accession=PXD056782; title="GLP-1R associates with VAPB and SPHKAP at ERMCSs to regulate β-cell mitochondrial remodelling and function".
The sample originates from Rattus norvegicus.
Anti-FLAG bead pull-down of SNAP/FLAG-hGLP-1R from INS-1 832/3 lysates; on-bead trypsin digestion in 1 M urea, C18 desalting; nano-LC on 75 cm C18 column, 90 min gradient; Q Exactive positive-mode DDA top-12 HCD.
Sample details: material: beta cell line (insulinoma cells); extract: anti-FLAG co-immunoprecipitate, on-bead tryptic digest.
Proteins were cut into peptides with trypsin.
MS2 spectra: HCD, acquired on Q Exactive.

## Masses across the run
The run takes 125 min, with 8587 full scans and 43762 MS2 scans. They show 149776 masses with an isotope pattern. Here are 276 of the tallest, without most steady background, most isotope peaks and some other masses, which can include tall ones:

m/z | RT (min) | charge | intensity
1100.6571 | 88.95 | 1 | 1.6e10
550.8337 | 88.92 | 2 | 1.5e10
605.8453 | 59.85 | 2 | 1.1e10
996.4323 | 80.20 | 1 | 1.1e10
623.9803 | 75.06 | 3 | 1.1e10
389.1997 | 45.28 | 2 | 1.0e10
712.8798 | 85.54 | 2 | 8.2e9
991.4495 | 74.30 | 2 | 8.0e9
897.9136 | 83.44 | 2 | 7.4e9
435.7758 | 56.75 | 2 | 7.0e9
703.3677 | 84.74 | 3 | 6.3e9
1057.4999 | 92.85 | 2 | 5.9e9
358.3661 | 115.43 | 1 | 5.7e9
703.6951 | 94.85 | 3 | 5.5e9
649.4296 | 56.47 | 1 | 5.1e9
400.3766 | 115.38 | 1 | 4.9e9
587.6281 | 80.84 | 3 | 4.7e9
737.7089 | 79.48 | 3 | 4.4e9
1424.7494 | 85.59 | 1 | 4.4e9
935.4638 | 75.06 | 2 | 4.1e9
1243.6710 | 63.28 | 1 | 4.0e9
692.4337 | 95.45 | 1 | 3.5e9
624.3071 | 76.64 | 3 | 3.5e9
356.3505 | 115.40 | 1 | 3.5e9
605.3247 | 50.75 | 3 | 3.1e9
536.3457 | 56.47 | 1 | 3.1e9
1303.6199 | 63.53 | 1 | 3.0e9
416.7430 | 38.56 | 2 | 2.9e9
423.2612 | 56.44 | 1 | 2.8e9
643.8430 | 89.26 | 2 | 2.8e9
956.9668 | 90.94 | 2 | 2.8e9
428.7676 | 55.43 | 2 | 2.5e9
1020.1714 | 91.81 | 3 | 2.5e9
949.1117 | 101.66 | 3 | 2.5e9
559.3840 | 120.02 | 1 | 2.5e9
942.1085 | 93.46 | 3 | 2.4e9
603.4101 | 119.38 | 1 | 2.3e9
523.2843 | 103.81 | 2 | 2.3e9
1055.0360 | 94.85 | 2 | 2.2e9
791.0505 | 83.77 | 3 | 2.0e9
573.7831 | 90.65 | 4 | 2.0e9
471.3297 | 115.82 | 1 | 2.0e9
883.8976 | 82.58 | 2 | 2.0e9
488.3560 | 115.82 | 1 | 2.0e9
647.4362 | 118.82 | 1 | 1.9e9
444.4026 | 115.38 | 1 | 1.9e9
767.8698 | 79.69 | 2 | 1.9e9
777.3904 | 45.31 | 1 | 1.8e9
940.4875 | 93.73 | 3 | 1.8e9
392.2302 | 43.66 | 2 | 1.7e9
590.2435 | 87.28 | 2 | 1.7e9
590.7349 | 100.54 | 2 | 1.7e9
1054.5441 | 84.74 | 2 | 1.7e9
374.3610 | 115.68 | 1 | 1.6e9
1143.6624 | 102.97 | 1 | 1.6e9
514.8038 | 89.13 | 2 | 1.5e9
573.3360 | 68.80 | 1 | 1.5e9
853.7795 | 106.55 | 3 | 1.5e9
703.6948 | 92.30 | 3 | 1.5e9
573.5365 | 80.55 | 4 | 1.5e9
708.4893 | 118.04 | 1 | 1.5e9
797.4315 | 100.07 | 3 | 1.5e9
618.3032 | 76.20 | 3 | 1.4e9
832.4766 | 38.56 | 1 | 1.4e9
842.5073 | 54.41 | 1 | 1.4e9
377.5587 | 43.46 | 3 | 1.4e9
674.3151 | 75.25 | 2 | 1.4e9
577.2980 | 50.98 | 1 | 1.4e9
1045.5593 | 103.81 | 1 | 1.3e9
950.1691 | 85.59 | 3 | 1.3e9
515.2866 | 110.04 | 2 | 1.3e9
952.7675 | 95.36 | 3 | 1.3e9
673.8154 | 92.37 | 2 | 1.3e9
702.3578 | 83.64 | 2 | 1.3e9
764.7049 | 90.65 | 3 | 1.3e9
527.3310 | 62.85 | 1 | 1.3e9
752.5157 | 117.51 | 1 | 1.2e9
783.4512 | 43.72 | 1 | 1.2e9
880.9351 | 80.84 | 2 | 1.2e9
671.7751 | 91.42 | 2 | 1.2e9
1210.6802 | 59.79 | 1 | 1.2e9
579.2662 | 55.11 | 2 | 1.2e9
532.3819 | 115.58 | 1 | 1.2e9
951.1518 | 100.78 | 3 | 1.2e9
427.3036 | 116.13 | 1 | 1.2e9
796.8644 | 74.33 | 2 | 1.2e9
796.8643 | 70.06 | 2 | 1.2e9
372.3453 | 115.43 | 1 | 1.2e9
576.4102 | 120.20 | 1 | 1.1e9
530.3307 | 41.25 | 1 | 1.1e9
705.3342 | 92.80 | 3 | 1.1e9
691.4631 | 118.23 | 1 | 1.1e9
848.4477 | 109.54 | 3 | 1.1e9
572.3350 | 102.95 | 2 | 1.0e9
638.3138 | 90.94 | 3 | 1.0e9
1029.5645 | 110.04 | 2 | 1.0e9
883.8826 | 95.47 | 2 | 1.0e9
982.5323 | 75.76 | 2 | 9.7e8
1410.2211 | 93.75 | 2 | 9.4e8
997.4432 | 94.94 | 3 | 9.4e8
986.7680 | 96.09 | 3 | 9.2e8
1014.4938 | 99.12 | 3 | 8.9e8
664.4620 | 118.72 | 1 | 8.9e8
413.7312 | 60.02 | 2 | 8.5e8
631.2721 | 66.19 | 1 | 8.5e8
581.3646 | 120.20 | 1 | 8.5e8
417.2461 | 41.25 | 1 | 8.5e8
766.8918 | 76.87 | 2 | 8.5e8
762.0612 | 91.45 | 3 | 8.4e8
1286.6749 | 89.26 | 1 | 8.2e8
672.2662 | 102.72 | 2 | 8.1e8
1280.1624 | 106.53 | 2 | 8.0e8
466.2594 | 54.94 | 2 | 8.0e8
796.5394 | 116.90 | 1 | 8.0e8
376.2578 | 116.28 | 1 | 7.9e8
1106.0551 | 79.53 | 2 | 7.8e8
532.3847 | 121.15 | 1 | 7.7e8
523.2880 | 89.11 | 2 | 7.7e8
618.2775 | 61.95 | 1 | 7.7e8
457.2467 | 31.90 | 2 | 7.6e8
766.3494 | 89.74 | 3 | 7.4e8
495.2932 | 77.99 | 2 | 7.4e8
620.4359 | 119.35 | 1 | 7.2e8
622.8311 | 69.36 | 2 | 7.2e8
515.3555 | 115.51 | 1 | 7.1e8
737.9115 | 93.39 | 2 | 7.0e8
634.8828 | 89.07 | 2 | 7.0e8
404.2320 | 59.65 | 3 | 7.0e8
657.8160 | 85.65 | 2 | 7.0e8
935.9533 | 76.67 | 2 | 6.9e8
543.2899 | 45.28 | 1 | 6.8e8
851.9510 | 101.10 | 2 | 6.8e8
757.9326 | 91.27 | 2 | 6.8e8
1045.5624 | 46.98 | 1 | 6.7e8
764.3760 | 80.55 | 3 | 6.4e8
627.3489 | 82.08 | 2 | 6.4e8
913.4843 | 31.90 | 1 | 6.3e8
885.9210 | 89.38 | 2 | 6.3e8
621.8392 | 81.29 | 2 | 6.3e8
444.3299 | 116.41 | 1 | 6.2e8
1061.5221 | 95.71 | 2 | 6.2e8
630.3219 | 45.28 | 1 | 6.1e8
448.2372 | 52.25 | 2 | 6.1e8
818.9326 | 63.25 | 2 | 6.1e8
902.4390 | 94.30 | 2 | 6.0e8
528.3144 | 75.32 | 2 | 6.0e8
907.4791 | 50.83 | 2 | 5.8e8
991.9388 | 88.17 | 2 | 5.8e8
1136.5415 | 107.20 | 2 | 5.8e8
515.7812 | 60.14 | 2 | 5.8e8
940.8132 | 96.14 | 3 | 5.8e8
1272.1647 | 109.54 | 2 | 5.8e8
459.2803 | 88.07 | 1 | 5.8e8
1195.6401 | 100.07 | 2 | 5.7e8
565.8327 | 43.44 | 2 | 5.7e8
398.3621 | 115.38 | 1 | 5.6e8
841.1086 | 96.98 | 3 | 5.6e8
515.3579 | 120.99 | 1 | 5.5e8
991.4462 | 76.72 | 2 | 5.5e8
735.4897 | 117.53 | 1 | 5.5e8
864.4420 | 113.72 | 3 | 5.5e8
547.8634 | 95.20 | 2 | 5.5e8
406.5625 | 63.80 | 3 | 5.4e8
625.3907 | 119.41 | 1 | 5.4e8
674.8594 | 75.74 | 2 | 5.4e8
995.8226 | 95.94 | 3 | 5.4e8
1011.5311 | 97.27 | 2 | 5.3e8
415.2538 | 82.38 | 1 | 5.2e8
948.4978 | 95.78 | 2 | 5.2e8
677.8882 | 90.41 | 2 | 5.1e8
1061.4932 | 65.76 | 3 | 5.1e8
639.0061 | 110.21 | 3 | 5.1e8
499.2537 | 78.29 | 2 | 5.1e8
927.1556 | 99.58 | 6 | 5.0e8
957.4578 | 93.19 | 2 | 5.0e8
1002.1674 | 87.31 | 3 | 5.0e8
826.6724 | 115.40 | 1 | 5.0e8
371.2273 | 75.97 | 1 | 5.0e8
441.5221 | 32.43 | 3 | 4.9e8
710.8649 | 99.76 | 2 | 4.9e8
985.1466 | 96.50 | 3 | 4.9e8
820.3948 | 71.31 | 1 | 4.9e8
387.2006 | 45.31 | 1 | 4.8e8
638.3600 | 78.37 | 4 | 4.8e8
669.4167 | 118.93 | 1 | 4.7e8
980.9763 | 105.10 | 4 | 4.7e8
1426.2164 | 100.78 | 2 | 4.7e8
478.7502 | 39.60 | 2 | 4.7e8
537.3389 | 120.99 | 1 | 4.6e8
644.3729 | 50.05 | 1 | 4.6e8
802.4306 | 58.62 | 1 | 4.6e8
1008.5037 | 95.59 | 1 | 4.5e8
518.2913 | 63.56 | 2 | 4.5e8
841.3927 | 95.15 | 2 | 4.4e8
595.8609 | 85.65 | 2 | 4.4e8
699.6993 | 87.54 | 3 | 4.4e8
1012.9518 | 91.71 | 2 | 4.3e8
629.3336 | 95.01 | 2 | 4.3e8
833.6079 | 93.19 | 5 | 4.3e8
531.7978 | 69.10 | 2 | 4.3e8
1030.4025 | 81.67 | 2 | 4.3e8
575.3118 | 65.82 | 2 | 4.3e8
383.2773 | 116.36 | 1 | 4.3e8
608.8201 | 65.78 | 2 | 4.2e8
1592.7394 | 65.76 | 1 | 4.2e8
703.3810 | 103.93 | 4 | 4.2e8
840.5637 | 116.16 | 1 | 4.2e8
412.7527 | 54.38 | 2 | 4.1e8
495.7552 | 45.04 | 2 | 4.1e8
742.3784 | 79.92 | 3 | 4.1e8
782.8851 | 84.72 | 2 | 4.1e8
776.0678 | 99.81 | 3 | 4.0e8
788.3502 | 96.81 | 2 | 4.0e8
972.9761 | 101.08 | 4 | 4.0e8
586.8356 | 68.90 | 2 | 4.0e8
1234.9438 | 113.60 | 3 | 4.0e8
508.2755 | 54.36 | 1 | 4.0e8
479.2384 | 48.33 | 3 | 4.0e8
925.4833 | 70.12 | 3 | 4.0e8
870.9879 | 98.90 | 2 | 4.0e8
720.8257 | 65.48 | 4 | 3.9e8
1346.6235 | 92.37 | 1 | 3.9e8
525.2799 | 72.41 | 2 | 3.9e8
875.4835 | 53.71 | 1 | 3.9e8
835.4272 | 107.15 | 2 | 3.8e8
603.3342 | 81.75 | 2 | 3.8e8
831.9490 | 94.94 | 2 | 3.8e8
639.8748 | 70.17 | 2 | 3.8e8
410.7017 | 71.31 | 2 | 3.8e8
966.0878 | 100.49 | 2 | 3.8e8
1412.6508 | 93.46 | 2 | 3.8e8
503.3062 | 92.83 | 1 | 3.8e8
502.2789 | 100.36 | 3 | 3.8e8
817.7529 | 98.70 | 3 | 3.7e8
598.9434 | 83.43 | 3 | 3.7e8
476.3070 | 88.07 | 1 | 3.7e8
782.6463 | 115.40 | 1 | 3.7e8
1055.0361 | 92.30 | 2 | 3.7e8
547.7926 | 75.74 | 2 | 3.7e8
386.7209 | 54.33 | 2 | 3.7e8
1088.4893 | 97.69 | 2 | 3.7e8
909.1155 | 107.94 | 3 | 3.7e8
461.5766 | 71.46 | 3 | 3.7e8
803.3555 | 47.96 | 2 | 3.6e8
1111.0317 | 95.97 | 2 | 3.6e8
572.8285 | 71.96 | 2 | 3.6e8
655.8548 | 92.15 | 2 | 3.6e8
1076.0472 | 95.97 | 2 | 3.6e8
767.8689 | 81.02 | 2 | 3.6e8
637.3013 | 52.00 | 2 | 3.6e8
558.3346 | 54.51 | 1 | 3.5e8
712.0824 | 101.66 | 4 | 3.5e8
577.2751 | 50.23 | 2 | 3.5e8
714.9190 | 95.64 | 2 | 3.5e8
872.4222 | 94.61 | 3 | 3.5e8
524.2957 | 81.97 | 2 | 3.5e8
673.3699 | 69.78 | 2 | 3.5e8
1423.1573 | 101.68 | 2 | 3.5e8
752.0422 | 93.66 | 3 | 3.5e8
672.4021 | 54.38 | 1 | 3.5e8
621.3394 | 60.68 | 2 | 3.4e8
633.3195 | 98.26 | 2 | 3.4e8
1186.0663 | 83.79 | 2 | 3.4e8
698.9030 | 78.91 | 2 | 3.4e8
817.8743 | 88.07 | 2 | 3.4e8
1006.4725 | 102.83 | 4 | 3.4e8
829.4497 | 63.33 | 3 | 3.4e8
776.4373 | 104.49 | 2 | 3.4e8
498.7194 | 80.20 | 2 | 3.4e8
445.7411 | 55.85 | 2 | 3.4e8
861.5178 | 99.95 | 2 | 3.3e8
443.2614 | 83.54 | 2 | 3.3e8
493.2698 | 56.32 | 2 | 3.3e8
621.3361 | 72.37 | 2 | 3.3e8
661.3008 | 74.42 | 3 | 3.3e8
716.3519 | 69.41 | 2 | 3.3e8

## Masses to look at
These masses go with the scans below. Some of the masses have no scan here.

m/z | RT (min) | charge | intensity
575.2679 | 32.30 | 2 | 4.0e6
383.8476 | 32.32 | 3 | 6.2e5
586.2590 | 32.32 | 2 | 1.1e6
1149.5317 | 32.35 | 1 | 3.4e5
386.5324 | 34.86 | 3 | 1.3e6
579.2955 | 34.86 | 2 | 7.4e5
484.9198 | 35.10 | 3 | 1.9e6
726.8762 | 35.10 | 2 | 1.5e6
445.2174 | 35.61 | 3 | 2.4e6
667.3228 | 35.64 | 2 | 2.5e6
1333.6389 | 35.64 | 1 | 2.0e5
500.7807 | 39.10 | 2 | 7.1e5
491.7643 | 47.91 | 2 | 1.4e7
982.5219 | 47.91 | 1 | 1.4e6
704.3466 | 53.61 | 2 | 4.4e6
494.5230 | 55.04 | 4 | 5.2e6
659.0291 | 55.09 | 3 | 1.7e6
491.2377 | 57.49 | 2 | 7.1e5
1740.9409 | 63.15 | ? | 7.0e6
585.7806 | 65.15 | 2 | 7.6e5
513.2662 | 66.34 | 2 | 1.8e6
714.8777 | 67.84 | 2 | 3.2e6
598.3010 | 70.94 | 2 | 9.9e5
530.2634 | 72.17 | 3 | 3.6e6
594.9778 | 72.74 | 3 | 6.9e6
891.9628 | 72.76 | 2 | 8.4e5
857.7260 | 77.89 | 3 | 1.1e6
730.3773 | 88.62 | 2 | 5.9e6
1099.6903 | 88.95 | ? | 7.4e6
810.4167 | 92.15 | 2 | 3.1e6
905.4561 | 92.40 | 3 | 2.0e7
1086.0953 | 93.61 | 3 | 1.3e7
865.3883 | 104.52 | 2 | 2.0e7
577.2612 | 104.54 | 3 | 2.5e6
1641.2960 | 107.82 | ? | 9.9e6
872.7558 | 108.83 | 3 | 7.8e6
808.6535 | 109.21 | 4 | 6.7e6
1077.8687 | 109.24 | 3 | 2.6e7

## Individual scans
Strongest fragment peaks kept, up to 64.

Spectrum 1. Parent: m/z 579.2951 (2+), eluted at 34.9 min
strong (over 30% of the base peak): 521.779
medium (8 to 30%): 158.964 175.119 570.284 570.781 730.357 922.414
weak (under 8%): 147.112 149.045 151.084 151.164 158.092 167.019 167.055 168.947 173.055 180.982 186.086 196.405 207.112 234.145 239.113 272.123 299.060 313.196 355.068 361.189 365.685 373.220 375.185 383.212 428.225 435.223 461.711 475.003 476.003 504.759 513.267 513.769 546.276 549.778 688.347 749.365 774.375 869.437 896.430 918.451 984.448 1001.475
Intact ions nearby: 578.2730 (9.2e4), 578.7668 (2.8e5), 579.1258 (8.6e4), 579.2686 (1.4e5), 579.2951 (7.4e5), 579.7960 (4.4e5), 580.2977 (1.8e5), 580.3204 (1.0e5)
Top hit: N(+0.98)GVRPSHFSR, 99%
Fragment ions:
  521.779 y9²⁺
  730.357 y6
  570.781 prec-NH3²⁺
  175.119 y1
  570.284 prec-H2O²⁺
  869.437 y7-NH3
  428.225 b4
  435.223 y7-NH3²⁺
  749.365 b7
  513.769 y9-NH3²⁺ M+1
  513.267 y9-NH3²⁺
  546.276 y4
  313.196 internal GVR
  896.430 b8
  365.685 y6²⁺
  272.123 b3
  375.185 b7²⁺
  173.055 b2
  158.092 y1-NH3

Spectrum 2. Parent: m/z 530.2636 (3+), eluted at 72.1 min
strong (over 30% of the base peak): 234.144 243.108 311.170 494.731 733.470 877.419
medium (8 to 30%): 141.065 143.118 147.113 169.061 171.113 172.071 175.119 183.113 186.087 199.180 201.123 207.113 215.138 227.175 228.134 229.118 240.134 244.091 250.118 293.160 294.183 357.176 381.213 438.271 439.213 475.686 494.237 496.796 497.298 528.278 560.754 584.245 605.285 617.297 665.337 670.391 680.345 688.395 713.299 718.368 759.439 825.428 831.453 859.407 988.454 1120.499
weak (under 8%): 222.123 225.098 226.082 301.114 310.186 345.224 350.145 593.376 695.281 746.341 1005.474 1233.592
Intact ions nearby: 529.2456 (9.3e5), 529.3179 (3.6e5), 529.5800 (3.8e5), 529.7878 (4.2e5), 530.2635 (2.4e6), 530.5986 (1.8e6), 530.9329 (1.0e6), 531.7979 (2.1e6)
Top hit: ANGILDQPDHFSFK, 99%
Fragment ions:
  877.419 y7
  494.731 y8-NH3²⁺
  243.108 b3
  494.237 y8-H2O²⁺
  199.180 internal IL-CO
  665.337 y5
  186.087 b2
  147.113 y1
  227.175 internal IL
  617.297 y10²⁺
  169.061 b2-NH3
  143.118 internal GI-CO
  439.213 y7²⁺
  528.278 y4
  381.213 y3
  1120.499 y9
  560.754 y9²⁺
  988.454 y8-NH3
  244.091 internal DQ
  229.118 internal LD
  172.071 internal NG
  171.113 internal GI
  294.183 y2
  201.123 internal LD-CO
  859.407 y7-H2O
  584.245 internal PDHFS
  357.176 internal LDQ
  225.098 b3-H2O
  1233.592 y10
  226.082 b3-NH3
  350.145 internal PDH
  1005.474 y8

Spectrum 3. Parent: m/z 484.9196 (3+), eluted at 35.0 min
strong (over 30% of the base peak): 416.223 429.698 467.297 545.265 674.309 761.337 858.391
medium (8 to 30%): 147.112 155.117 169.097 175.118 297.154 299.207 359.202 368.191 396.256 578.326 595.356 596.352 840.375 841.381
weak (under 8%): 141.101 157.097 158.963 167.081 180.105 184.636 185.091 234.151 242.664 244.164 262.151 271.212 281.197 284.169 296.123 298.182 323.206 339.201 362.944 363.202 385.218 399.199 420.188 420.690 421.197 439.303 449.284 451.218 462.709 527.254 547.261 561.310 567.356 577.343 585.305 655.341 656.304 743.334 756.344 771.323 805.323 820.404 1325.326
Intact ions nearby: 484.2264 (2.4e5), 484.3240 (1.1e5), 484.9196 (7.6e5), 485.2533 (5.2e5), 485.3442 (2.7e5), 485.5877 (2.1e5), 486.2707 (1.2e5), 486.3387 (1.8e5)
Top hit: KVAPAQPSEEGPSR, 99%
Fragment ions:
  858.391 y8
  416.223 y4
  761.337 y7
  429.698 y8²⁺
  467.297 b5
  545.265 y5
  674.309 y6
  297.154 internal PAQ
  595.356 b6
  299.207 b3
  396.256 b4
  175.118 y1
  368.191 internal APAQ
  359.202 y3
  169.097 internal AP
  840.375 y8-H2O
  578.326 b6-NH3
  185.091 internal PS
  743.334 y7-H2O
  157.097 internal PS-CO
  399.199 y4-NH3
  439.303 a5
  420.690 y8-H2O²⁺
  656.304 y6-H2O
  527.254 y5-H2O
  234.151 b5²⁺
  449.284 b5-H2O
  281.197 b3-H2O
  567.356 a6
  180.105 y3²⁺
  262.151 y2
  339.201 internal VAPA
  298.182 b6²⁺
  141.101 b3-H2O²⁺
  271.212 a3
  577.343 b6-H2O
  167.081 internal PS-H2O

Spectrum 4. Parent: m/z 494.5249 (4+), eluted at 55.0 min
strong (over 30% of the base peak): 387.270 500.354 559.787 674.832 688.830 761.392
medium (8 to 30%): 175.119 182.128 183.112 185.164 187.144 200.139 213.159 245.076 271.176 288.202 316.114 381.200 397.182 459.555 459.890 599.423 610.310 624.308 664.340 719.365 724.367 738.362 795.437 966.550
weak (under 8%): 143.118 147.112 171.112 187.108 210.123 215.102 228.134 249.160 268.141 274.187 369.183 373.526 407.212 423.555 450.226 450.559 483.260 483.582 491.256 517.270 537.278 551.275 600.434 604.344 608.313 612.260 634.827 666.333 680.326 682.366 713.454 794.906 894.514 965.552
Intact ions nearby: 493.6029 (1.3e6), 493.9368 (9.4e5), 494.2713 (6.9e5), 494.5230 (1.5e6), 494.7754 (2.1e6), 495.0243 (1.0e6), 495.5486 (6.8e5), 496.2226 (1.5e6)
Top hit: (-17.03)-QREPQKRPDEEVLVLR, 99%
Fragment ions:
  688.830 b11²⁺
  500.354 y4
  387.270 y3
  559.787 b9²⁺
  288.202 y2
  624.308 b10²⁺
  738.362 b12²⁺
  175.119 y1
  185.164 internal VL-CO
  599.423 y5
  459.890 b11³⁺ M+1
  397.182 b3
  213.159 internal VL
  459.555 b11³⁺
  271.176 y2-NH3
  245.076 internal DE
  369.183 a3
  373.526 b9³⁺
  551.275 b9-NH3²⁺
  268.141 b2
  794.906 b13²⁺
  604.344 y10-H2O²⁺

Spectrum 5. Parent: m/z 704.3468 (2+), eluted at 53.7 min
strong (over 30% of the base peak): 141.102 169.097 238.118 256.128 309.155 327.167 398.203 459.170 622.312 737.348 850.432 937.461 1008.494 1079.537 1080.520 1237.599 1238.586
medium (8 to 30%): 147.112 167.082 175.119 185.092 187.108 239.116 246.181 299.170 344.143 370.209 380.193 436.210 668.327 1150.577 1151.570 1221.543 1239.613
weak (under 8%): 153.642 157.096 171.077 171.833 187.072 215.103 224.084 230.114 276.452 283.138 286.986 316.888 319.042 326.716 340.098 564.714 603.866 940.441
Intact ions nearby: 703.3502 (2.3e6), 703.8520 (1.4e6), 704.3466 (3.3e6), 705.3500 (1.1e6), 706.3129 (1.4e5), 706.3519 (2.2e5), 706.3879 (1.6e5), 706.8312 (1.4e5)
Top hit: APSAAASLDSVSSSR as its M+2 isotope, 90%
Fragment ions:
  937.461 y9
  1008.494 y10
  1079.537 y11
  1237.599 y13
  256.128 b3
  622.312 y6
  327.167 b4
  238.118 b3-H2O
  737.348 y7
  850.432 y8
  398.203 b5
  141.102 a2
  309.155 b4-H2O
  169.097 b2
  380.193 b5-H2O
  1151.570 y12 M+1
  299.170 a4
  185.092 internal PS
  1150.577 y12
  187.108 internal SV
  370.209 a5
  436.210 y4
  175.119 y1
  167.082 internal PS-H2O
  230.114 internal SAA
  157.096 internal PS-CO

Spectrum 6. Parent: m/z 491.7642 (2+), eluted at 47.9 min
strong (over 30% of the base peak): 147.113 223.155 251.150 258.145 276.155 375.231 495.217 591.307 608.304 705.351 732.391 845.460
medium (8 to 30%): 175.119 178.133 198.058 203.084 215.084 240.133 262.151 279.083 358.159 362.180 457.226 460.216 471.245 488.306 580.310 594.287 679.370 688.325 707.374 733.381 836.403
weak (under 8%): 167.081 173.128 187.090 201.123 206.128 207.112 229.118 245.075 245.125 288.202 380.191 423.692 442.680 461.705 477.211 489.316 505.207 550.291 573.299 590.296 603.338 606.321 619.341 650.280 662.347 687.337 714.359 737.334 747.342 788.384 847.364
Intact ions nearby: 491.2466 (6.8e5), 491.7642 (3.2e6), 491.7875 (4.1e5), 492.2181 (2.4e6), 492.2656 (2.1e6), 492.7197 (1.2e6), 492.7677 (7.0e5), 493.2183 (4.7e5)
Top hit: HLEDLVEK, 99%
Fragment ions:
  251.150 b2
  223.155 a2
  608.304 b5
  495.217 b4
  258.145 y2-H2O
  845.460 y7
  732.391 y6
  147.113 y1
  276.155 y2
  375.231 y3
  358.159 internal LED
  707.374 b6
  580.310 a5
  362.180 b3-H2O
  488.306 y4
  836.403 b7
  471.245 internal LEDL
  457.226 internal EDLV
  245.075 internal ED
  477.211 b4-H2O
  229.118 internal DL
  714.359 y6-H2O
  380.191 b3
  603.338 y5
  201.123 internal DL-CO
  590.296 b5-H2O

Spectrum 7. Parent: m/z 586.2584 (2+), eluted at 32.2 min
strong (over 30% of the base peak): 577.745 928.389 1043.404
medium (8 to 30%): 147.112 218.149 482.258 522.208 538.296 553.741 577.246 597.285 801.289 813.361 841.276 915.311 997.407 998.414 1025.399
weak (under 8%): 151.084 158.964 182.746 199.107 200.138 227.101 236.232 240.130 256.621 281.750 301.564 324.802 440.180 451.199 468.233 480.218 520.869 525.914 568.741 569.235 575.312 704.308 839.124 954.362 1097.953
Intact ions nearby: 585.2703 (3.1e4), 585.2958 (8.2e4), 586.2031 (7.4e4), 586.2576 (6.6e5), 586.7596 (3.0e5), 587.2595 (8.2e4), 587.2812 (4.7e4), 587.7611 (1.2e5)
Top hit: KDDTDDEIAK with a sodium ion in place of a proton (+21.982 Da) (unlocalised), 90%
Fragment ions:
  1043.404 y9
  577.745 prec-NH3²⁺
  928.389 y8
  147.112 y1
  1025.399 b9
  577.246 prec-H2O²⁺
  218.149 y2
  597.285 y5
  813.361 y7
  522.208 y9²⁺
  482.258 y4
  998.414 a9 M+1
  997.407 a9
  841.276 b7
  954.362 b8
  227.101 b2-NH3
  200.138 y2-H2O

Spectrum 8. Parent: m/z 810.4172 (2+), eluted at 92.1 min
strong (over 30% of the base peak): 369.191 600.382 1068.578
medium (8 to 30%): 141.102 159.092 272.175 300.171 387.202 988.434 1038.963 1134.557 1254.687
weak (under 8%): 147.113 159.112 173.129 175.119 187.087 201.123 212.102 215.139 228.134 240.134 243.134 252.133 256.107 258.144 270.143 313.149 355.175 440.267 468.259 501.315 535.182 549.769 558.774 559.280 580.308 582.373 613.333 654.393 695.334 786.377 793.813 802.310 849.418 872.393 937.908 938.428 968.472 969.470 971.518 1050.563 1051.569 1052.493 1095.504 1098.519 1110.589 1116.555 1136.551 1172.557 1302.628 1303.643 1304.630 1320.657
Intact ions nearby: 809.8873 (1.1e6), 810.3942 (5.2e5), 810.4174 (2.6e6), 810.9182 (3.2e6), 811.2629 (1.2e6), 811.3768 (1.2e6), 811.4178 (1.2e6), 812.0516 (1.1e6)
Top hit: IWSVPNTSC(+31.99)VQVVR, 35%; alternatively none of these, 65%
Fragment ions:
  600.382 y5
  369.191 b3-H2O
  300.171 b2
  387.202 b3
  1134.557 y10
  272.175 a2
  159.092 imm W
  468.259 b4-H2O
  175.119 y1
  1116.555 y10-H2O
  535.182 internal PNTSC(+31.99)
  1320.657 y12
  313.149 internal PNT
  212.102 internal PN
  501.315 y4
  559.280 y10-H2O²⁺ M+1
  558.774 y10-H2O²⁺
  228.134 internal VQ

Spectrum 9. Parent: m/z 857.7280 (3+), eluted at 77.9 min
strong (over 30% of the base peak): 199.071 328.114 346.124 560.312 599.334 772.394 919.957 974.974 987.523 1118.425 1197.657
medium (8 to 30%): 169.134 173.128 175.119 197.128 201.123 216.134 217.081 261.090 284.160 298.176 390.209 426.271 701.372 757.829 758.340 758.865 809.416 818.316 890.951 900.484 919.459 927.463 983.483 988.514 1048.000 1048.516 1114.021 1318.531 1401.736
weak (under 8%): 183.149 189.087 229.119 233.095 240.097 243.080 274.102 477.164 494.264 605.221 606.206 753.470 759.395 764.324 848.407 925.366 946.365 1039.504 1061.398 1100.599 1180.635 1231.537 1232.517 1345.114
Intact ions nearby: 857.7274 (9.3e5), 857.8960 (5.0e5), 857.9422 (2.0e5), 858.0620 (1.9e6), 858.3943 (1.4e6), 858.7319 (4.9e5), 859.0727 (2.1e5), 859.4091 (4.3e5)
Top hit: DTEMEQGYTDGFPISKPDGISQR, 99%
Fragment ions:
  1197.657 y11
  772.394 y7
  328.114 b3-H2O
  599.334 y11²⁺
  560.312 y5
  346.124 b3
  987.523 y9
  919.957 y17²⁺ M+1
  974.974 y18-NH3²⁺
  199.071 b2-H2O
  919.459 y17²⁺
  809.416 y15²⁺
  217.081 b2
  201.123 internal IS
  173.128 internal IS-CO
  701.372 y13²⁺
  216.134 internal SK
  890.951 y16²⁺
  261.090 internal EM
  900.484 y8
  175.119 y1
  983.483 y18²⁺
  426.271 internal PISK
  1401.736 y13
  298.176 internal PIS
  1048.000 y19²⁺
  390.209 y3
  477.164 b4
  274.102 internal TDG
  189.087 a2
  1039.504 y19-NH3²⁺
  1100.599 y10
  233.095 internal EM-CO
  606.206 b5
  1180.635 y11-NH3
  243.080 internal EM-H2O
  494.264 y9²⁺

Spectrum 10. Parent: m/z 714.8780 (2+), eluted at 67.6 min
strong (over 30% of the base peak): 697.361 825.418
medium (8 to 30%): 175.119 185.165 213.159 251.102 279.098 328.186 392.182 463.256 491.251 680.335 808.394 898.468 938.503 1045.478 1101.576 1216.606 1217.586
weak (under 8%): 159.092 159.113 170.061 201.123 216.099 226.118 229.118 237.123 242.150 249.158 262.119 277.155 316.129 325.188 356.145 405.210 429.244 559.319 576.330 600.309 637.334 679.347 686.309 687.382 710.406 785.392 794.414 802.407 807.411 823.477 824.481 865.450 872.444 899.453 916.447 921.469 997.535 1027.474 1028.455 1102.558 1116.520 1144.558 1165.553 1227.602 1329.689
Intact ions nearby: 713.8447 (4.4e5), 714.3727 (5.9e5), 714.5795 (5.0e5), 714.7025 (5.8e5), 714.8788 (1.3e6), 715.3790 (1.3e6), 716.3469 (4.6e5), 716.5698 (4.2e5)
Top hit: VLDYIQPPAQER, 99%
Fragment ions:
  697.361 y6
  825.418 y7
  328.186 b3
  938.503 y8
  808.394 y7-NH3
  213.159 b2
  185.165 a2
  392.182 internal LDY
  491.251 b4
  175.119 y1
  251.102 internal DY-CO
  279.098 internal DY
  680.335 y6-NH3
  463.256 a4
  1101.576 y9
  600.309 y5
  226.118 internal QP
  807.411 y7-H2O
  229.118 internal LD
  249.158 internal YI-CO
  405.210 internal YIQ
  242.150 internal IQ
  997.535 b9
  679.347 y6-H2O
  201.123 internal LD-CO
  277.155 internal YI
  1329.689 y11

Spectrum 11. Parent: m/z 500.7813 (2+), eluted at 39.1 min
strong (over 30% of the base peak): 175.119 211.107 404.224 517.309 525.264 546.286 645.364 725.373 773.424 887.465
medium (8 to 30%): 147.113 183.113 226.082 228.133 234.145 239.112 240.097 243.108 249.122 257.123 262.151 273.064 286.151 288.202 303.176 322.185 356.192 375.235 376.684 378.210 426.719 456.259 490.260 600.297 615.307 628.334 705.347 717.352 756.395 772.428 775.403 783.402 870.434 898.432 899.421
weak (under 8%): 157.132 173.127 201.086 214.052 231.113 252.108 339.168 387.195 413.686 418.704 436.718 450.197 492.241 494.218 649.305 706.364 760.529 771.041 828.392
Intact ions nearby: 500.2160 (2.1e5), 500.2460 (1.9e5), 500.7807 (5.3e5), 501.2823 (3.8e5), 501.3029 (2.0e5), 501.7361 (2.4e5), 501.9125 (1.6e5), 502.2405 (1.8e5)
Top hit: LNQQLTQR, 99%
Fragment ions:
  517.309 y4
  773.424 y6
  645.364 y5
  404.224 y3
  175.119 y1
  887.465 y7
  211.107 b2-NH3
  756.395 y6-NH3
  228.133 b2
  303.176 y2
  378.210 y6-H2O²⁺
  257.123 internal QQ
  356.192 b3
  243.108 internal NQ
  628.334 y5-NH3
  870.434 y7-NH3
  286.151 y2-NH3
  339.168 b3-NH3
  387.195 y3-NH3

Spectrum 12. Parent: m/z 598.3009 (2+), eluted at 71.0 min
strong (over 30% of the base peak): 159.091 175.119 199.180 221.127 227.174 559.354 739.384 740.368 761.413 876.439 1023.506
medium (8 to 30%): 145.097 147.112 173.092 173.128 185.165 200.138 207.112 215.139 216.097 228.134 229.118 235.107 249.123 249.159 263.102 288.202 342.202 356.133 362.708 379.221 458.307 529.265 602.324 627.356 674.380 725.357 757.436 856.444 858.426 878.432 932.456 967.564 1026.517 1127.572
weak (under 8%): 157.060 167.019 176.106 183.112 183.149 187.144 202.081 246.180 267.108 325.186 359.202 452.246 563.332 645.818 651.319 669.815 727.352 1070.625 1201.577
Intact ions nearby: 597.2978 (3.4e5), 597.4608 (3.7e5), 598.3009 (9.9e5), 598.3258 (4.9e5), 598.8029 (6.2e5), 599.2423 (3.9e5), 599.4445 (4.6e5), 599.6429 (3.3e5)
Top hit: ATFDSDTGLLR, 99%
Fragment ions:
  876.439 y8
  761.413 y7
  1023.506 y9
  559.354 y5
  175.119 y1
  674.380 y6
  145.097 a2
  173.092 b2
  458.307 y4
  858.426 y8-H2O
  288.202 y2

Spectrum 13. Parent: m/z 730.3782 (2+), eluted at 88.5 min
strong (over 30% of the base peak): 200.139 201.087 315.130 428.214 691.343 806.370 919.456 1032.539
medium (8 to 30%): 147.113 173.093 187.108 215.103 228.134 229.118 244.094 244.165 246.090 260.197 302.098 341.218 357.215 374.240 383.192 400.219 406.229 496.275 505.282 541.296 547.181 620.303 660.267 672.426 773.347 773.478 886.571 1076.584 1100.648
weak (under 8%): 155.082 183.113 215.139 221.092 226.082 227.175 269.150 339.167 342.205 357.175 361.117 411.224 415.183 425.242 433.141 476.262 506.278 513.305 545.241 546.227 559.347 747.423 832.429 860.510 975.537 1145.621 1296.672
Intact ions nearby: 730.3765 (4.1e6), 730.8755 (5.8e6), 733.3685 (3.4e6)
Top hit: AENLLLDADMNIK, 99%
Fragment ions:
  315.130 b3
  919.456 y8
  806.370 y7
  1032.539 y9
  201.087 b2
  428.214 b4
  691.343 y6
  200.139 internal NL-CO
  505.282 y4
  400.219 a4
  173.093 a2
  341.218 internal NLL
  228.134 internal NL
  374.240 y3
  244.094 internal EN
  302.098 internal DAD
  147.113 y1
  541.296 b5
  620.303 y5
  357.215 y3-NH3
  260.197 y2
  246.090 internal MN
  229.118 internal LD
  513.305 a5
  339.167 internal ENL-H2O
  1145.621 y10
  361.117 internal DMN
  415.183 internal LDAD
  227.175 internal LL
  357.175 internal ENL
  342.205 internal LLD
  226.082 internal EN-H2O
  433.141 internal DADM

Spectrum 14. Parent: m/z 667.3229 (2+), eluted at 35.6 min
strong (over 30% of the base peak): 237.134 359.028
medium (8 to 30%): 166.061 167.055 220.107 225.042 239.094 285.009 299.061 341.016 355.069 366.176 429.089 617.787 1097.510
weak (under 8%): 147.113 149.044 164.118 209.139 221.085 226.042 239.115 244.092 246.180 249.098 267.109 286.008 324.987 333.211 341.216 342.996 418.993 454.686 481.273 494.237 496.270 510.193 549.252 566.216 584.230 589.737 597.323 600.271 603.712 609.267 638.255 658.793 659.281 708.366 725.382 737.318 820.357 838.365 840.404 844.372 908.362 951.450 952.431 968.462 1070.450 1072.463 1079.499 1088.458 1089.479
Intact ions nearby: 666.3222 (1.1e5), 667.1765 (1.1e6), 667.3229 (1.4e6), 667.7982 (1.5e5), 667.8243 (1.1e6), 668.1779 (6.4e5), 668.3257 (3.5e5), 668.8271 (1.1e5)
Top hit: VHEQDQTYSVK, 99%
Fragment ions:
  237.134 b2
  1097.510 y9
  617.787 y10²⁺
  366.176 b3
  968.462 y8
  147.113 y1
  209.139 a2
  1079.499 y9-H2O
  1070.450 b9-H2O
  496.270 y4
  609.267 b5
  333.211 y3
  840.404 y7
  597.323 y5
  820.357 b7-H2O
  725.382 y6
  838.365 b7
  951.450 y8-NH3
  737.318 b6
  246.180 y2
  494.237 b4
  510.193 internal HEQD
  1088.458 b9
  549.252 y9²⁺

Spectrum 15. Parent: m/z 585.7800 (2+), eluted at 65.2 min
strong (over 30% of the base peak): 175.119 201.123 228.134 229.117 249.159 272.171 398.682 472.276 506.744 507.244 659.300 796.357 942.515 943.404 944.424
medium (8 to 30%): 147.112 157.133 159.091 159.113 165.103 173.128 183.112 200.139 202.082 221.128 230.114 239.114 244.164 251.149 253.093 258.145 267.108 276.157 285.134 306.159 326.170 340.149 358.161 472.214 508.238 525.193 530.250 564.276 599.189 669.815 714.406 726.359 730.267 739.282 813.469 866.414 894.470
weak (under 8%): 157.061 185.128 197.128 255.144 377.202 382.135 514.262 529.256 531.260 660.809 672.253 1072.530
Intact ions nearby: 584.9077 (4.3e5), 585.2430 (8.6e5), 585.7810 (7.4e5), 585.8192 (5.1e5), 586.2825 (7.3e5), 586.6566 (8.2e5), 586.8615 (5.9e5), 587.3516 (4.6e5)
Top hit: (+43.01)-AIFHEEEPR, 80%; alternatively none of these, 20%
Fragment ions:
  272.171 y2
  796.357 y6
  659.300 y5
  175.119 y1
  398.682 y6²⁺
  228.134 b2
  472.214 y7²⁺
  530.250 y4
  525.193 internal HEEE
  200.139 a2
  255.144 y2-NH3

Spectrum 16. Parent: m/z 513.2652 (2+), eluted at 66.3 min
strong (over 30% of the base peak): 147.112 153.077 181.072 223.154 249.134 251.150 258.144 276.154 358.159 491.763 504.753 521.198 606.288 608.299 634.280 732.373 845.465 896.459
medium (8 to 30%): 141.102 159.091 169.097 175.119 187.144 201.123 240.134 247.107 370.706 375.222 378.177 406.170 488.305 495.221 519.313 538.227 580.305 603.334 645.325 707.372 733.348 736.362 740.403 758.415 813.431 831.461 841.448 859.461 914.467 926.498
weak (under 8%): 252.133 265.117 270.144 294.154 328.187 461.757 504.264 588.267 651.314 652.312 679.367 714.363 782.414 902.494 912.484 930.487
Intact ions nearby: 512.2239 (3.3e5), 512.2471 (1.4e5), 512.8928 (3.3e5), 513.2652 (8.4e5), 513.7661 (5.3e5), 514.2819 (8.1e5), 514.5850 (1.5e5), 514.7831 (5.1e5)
Compared with scan 6, this peptide measures about 43.00 Da heavier. Recurring here: that scan's y1, y2, y3, y4, y5 and y7. Shifted by that mass: that scan's b2 to 294.154, b4 to 538.227, b5 to 651.314.
Top hit: (+43.01)-HLEDLVEK, 90%
Fragment ions:
  147.112 y1
  258.144 y2-H2O
  504.753 prec-NH3²⁺
  276.154 y2
  732.373 y6
  153.077 a1
  181.072 b1
  845.465 y7
  358.159 internal LED
  603.334 y5
  488.305 y4
  375.222 y3
  538.227 b4
  294.154 b2
  714.363 y6-H2O
  651.314 b5
  504.264 prec-H2O²⁺
  328.187 internal DLV

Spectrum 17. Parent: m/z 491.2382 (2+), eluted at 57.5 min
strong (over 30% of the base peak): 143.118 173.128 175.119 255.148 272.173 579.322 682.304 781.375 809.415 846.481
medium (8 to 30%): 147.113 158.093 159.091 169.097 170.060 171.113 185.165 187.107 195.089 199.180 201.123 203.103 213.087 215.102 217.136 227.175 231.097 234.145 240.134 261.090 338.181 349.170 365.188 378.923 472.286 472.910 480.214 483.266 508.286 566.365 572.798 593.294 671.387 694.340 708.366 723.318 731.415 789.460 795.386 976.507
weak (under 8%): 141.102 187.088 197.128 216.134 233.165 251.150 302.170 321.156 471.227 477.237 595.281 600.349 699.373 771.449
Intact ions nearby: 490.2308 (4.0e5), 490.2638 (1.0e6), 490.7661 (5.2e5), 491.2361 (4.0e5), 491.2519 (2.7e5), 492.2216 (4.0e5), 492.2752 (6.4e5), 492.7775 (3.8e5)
Top hit: WLSTEMSK, 90%
Fragment ions:
  682.304 y6
  272.173 a2
  159.091 imm W
  147.113 y1
  795.386 y7
  234.145 y2
  365.188 y3
  595.281 y5
  216.134 y2-H2O
Probable second peptide in the scan: GLTEAGLYR [z=2] - b2 171.113, y1 175.119, y2 338.181, y4 508.286, y5 579.322, y6 708.366, y7 809.415

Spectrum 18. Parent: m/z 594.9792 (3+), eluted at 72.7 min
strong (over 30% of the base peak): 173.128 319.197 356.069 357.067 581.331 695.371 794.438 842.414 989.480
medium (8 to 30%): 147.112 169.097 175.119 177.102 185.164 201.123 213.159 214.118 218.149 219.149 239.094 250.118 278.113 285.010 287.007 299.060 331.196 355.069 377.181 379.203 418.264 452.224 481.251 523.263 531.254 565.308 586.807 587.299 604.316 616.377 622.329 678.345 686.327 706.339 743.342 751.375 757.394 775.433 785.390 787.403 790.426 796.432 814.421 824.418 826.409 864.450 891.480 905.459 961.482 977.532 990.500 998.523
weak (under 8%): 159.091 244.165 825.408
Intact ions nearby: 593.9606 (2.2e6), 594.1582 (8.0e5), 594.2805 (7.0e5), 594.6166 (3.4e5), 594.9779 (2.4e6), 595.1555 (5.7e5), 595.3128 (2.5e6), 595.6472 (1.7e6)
Top hit: VAGHSLGYGFVNYVTAK, 99%
Fragment ions:
  695.371 y6
  842.414 b9
  319.197 y3
  794.438 y7
  989.480 b10
  581.331 y5
  201.123 y2-NH3
  418.264 y4
  622.329 b7
  377.181 internal VNY
  147.112 y1
  250.118 internal NY-CO
  278.113 internal NY
  214.118 internal VN
  785.390 b8
  998.523 y9
  961.482 a10
  452.224 b5
  218.149 y2
  565.308 b6
  678.345 y6-NH3
  814.421 a9
  604.316 b7-H2O
  757.394 a8

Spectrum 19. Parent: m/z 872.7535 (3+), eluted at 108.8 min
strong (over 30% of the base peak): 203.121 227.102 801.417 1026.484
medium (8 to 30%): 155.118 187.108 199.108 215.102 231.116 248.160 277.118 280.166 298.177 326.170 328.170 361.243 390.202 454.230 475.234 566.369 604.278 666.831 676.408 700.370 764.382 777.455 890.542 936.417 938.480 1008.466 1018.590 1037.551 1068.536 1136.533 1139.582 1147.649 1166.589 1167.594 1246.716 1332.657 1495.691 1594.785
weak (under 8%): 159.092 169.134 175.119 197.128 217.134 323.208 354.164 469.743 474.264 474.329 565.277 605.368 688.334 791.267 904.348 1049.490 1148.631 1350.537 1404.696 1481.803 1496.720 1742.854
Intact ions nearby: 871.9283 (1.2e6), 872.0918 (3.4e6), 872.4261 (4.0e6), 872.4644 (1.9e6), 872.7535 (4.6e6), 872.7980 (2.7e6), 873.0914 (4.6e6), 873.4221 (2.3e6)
Top hit: VMYMDEDHLFSVEQ(+0.98)ITAMLLTK as its M+1 isotope, 45%; alternatively VMYMDEDHLFSVEQITAMLLTK as its M+2 isotope, 45%
The extra dalton could be deamidation or an isotope peak.
Fragment ions (top candidate):
  203.121 a2
  777.455 y7
  231.116 b2
  890.542 y8
  676.408 y6
  361.243 y3
  248.160 y2
  474.329 y4
  1481.803 y13
  1350.537 b11-H2O
  1148.631 y10
  605.368 y5

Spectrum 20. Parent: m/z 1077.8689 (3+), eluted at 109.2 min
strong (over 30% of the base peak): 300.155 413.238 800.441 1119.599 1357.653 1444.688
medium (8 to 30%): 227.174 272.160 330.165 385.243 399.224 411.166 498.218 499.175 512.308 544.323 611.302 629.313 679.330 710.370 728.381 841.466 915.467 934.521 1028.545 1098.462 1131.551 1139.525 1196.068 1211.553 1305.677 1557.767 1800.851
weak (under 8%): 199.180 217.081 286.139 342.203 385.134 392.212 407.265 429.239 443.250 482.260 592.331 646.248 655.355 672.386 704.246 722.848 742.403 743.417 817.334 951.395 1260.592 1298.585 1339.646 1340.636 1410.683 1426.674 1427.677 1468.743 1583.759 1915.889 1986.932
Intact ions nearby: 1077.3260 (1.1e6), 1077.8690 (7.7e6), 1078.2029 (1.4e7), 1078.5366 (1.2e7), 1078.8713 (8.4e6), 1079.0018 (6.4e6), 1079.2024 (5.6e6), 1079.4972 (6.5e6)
Top hit: ADIIVSELLGSFADNELSPECLDGAQHFLK, 99%
Fragment ions:
  1357.653 y12
  300.155 b3
  1444.688 y13
  800.441 y7
  413.238 b4
  1557.767 y14
  728.381 b7
  1131.551 y10
  544.323 y4
  841.466 b8
  512.308 b5
  330.165 internal SEL
  710.370 b7-H2O
  1139.525 y21²⁺
  915.467 y8
  385.243 a4
  679.330 y12²⁺
  272.160 a3
  1028.545 y9
  1800.851 y16
  227.174 internal II
  1196.068 y22²⁺
  1340.636 y12-NH3
  1915.889 y17
  407.265 y3
  672.386 y5
  1339.646 y12-H2O
  392.212 y7-NH3²⁺
  1427.677 y13-H2O M+1
  722.848 y13²⁺
  217.081 internal SE
  1260.592 y11
  743.417 y6
  286.139 internal LDG
  443.250 internal SELL
  199.180 internal II-CO
  1426.674 y13-H2O
  342.203 internal DII
  1986.932 y18
  655.355 y5-NH3

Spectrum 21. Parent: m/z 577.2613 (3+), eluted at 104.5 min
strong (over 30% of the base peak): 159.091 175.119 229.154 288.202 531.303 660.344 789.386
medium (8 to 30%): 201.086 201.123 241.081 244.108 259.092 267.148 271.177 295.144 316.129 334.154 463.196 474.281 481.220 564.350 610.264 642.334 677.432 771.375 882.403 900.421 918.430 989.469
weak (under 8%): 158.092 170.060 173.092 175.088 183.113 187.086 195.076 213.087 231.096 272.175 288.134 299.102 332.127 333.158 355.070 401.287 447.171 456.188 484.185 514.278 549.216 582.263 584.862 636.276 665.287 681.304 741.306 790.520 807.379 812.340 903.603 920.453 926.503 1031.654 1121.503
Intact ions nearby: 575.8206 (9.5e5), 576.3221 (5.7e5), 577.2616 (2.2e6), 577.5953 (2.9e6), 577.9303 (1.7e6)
Top hit: FFWEMAEEEGWIR, 99%
Fragment ions:
  531.303 y4
  660.344 y5
  159.091 imm W
  789.386 y6
  175.119 y1
  288.202 y2
  267.148 a2
  316.129 internal WE
  918.430 y7
  241.081 internal EE-H2O
  610.264 b4
  474.281 y3
  295.144 b2
  771.375 y6-H2O
  271.177 y2-NH3
  900.421 y7-H2O
  244.108 internal GW
  989.469 y8
  463.196 internal FWE
  201.086 internal AE
  481.220 b3
  259.092 internal EE
  642.334 y5-H2O
  334.154 internal FW
  447.171 internal WEM
  812.340 b6
  332.127 internal EMA
  173.092 internal AE-CO
  741.306 b5
  158.092 y1-NH3
  288.134 internal WE-CO
  514.278 y4-NH3
  231.096 internal EE-CO

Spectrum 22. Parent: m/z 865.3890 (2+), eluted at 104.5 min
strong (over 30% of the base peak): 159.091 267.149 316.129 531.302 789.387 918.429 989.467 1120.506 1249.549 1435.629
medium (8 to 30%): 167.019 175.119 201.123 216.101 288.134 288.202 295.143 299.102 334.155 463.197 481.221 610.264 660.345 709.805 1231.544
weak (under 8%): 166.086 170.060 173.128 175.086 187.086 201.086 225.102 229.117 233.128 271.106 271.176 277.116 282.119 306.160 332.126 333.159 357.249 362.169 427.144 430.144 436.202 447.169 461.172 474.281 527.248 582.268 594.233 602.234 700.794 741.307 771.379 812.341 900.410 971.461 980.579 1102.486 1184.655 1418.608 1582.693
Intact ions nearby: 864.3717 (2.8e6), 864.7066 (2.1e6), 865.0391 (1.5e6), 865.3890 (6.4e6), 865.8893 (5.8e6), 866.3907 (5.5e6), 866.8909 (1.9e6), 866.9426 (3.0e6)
The same neutral mass as scan 21, at another charge and at about the same time. Shared peaks include that scan's y1, y2, y3, y4, y5, y6, y7 and y8.
Top hit: FFWEMAEEEGWIR, 99%
Fragment ions:
  1120.506 y9
  989.467 y8
  159.091 imm W
  1249.549 y10
  918.429 y7
  1435.629 y11
  267.149 a2
  789.387 y6
  531.302 y4
  316.129 internal WE
  660.345 y5
  295.143 b2
  175.119 y1
  1231.544 y10-H2O
  610.264 b4
  334.155 internal FW
  709.805 y11-NH3²⁺
  481.221 b3
  288.202 y2
  463.197 internal FWE
  288.134 internal WE-CO
  900.410 y7-H2O
  306.160 internal FW-CO
  474.281 y3
  447.169 internal WEM
  1102.486 y9-H2O
  771.379 y6-H2O
  201.086 internal AE
  271.176 y2-NH3
  582.268 a4
  461.172 internal EMAE
  1582.693 y12
  594.233 internal FWEM
  1418.608 y11-NH3
  812.341 b6
  332.126 internal EMA
  971.461 y8-H2O
  741.307 b5

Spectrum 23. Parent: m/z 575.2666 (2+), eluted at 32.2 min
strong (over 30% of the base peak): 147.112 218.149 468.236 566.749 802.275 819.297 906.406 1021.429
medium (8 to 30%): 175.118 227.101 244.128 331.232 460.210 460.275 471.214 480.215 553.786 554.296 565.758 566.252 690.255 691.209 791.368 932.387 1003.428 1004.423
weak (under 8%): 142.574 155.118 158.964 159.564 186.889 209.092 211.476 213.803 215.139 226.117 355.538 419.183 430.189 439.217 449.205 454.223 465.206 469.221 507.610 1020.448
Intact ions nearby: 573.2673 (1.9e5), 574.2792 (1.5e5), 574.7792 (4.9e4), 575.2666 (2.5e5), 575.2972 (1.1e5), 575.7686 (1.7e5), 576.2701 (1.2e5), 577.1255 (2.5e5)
Relative to scan 7, the neutral mass is about 21.98 Da lighter. Shared peaks include that scan's y1 and y2. Moved by the same mass: that scan's b7 to 819.297, b8 to 932.387, b9 to 1003.428, y4 to 460.275, y7 to 791.368.
Top hit: KDDTDDEIAK, 99%
Fragment ions:
  1021.429 y9
  218.149 y2
  819.297 b7
  906.406 y8
  566.749 prec-NH3²⁺
  147.112 y1
  802.275 b7-NH3
  791.368 y7
  690.255 b6
  331.232 y3
  460.275 y4
  932.387 b8
  1004.423 b9 M+1
  227.101 b2-NH3
  244.128 b2
  1003.428 b9
  226.117 b2-H2O

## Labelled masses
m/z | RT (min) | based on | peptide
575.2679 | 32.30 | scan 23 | KDDTDDEIAK
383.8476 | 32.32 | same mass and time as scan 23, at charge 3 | KDDTDDEIAK
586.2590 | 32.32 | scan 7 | KDDTDDEIAK with a sodium ion in place of a proton (+21.982 Da); the site is not settled
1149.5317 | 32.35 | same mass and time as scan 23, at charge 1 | KDDTDDEIAK
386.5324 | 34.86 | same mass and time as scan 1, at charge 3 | N(+0.98)GVRPSHFSR
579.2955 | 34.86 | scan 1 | N(+0.98)GVRPSHFSR
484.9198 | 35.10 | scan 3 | KVAPAQPSEEGPSR
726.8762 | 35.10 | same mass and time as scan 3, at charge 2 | KVAPAQPSEEGPSR
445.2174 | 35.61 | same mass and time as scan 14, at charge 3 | VHEQDQTYSVK
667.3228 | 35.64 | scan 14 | VHEQDQTYSVK
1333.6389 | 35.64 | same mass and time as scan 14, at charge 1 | VHEQDQTYSVK
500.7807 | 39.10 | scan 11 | LNQQLTQR
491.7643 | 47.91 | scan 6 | HLEDLVEK
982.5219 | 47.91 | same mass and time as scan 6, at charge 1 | HLEDLVEK
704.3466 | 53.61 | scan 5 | APSAAASLDSVSSSR as its M+2 isotope
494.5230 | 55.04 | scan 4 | (-17.03)-QREPQKRPDEEVLVLR
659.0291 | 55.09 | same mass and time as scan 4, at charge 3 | (-17.03)-QREPQKRPDEEVLVLR
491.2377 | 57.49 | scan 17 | WLSTEMSK
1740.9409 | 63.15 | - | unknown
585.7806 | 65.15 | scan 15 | (+43.01)-AIFHEEEPR (uncertain)
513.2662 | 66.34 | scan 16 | (+43.01)-HLEDLVEK
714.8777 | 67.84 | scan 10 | VLDYIQPPAQER
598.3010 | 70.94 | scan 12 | ATFDSDTGLLR
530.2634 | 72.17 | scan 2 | ANGILDQPDHFSFK
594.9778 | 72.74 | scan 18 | VAGHSLGYGFVNYVTAK
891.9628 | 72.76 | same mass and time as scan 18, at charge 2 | VAGHSLGYGFVNYVTAK
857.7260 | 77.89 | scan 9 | DTEMEQGYTDGFPISKPDGISQR
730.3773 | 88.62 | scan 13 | AENLLLDADMNIK
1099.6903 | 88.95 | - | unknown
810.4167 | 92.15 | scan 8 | IWSVPNTSC(+31.99)VQVVR (only a guess)
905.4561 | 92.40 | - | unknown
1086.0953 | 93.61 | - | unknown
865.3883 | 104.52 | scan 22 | FFWEMAEEEGWIR
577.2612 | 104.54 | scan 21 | FFWEMAEEEGWIR
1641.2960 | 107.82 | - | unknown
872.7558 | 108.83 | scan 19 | VMYMDEDHLFSVEQ(+0.98)ITAMLLTK as its M+1 isotope (uncertain)
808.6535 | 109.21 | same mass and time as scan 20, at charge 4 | ADIIVSELLGSFADNELSPECLDGAQHFLK
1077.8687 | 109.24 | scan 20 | ADIIVSELLGSFADNELSPECLDGAQHFLK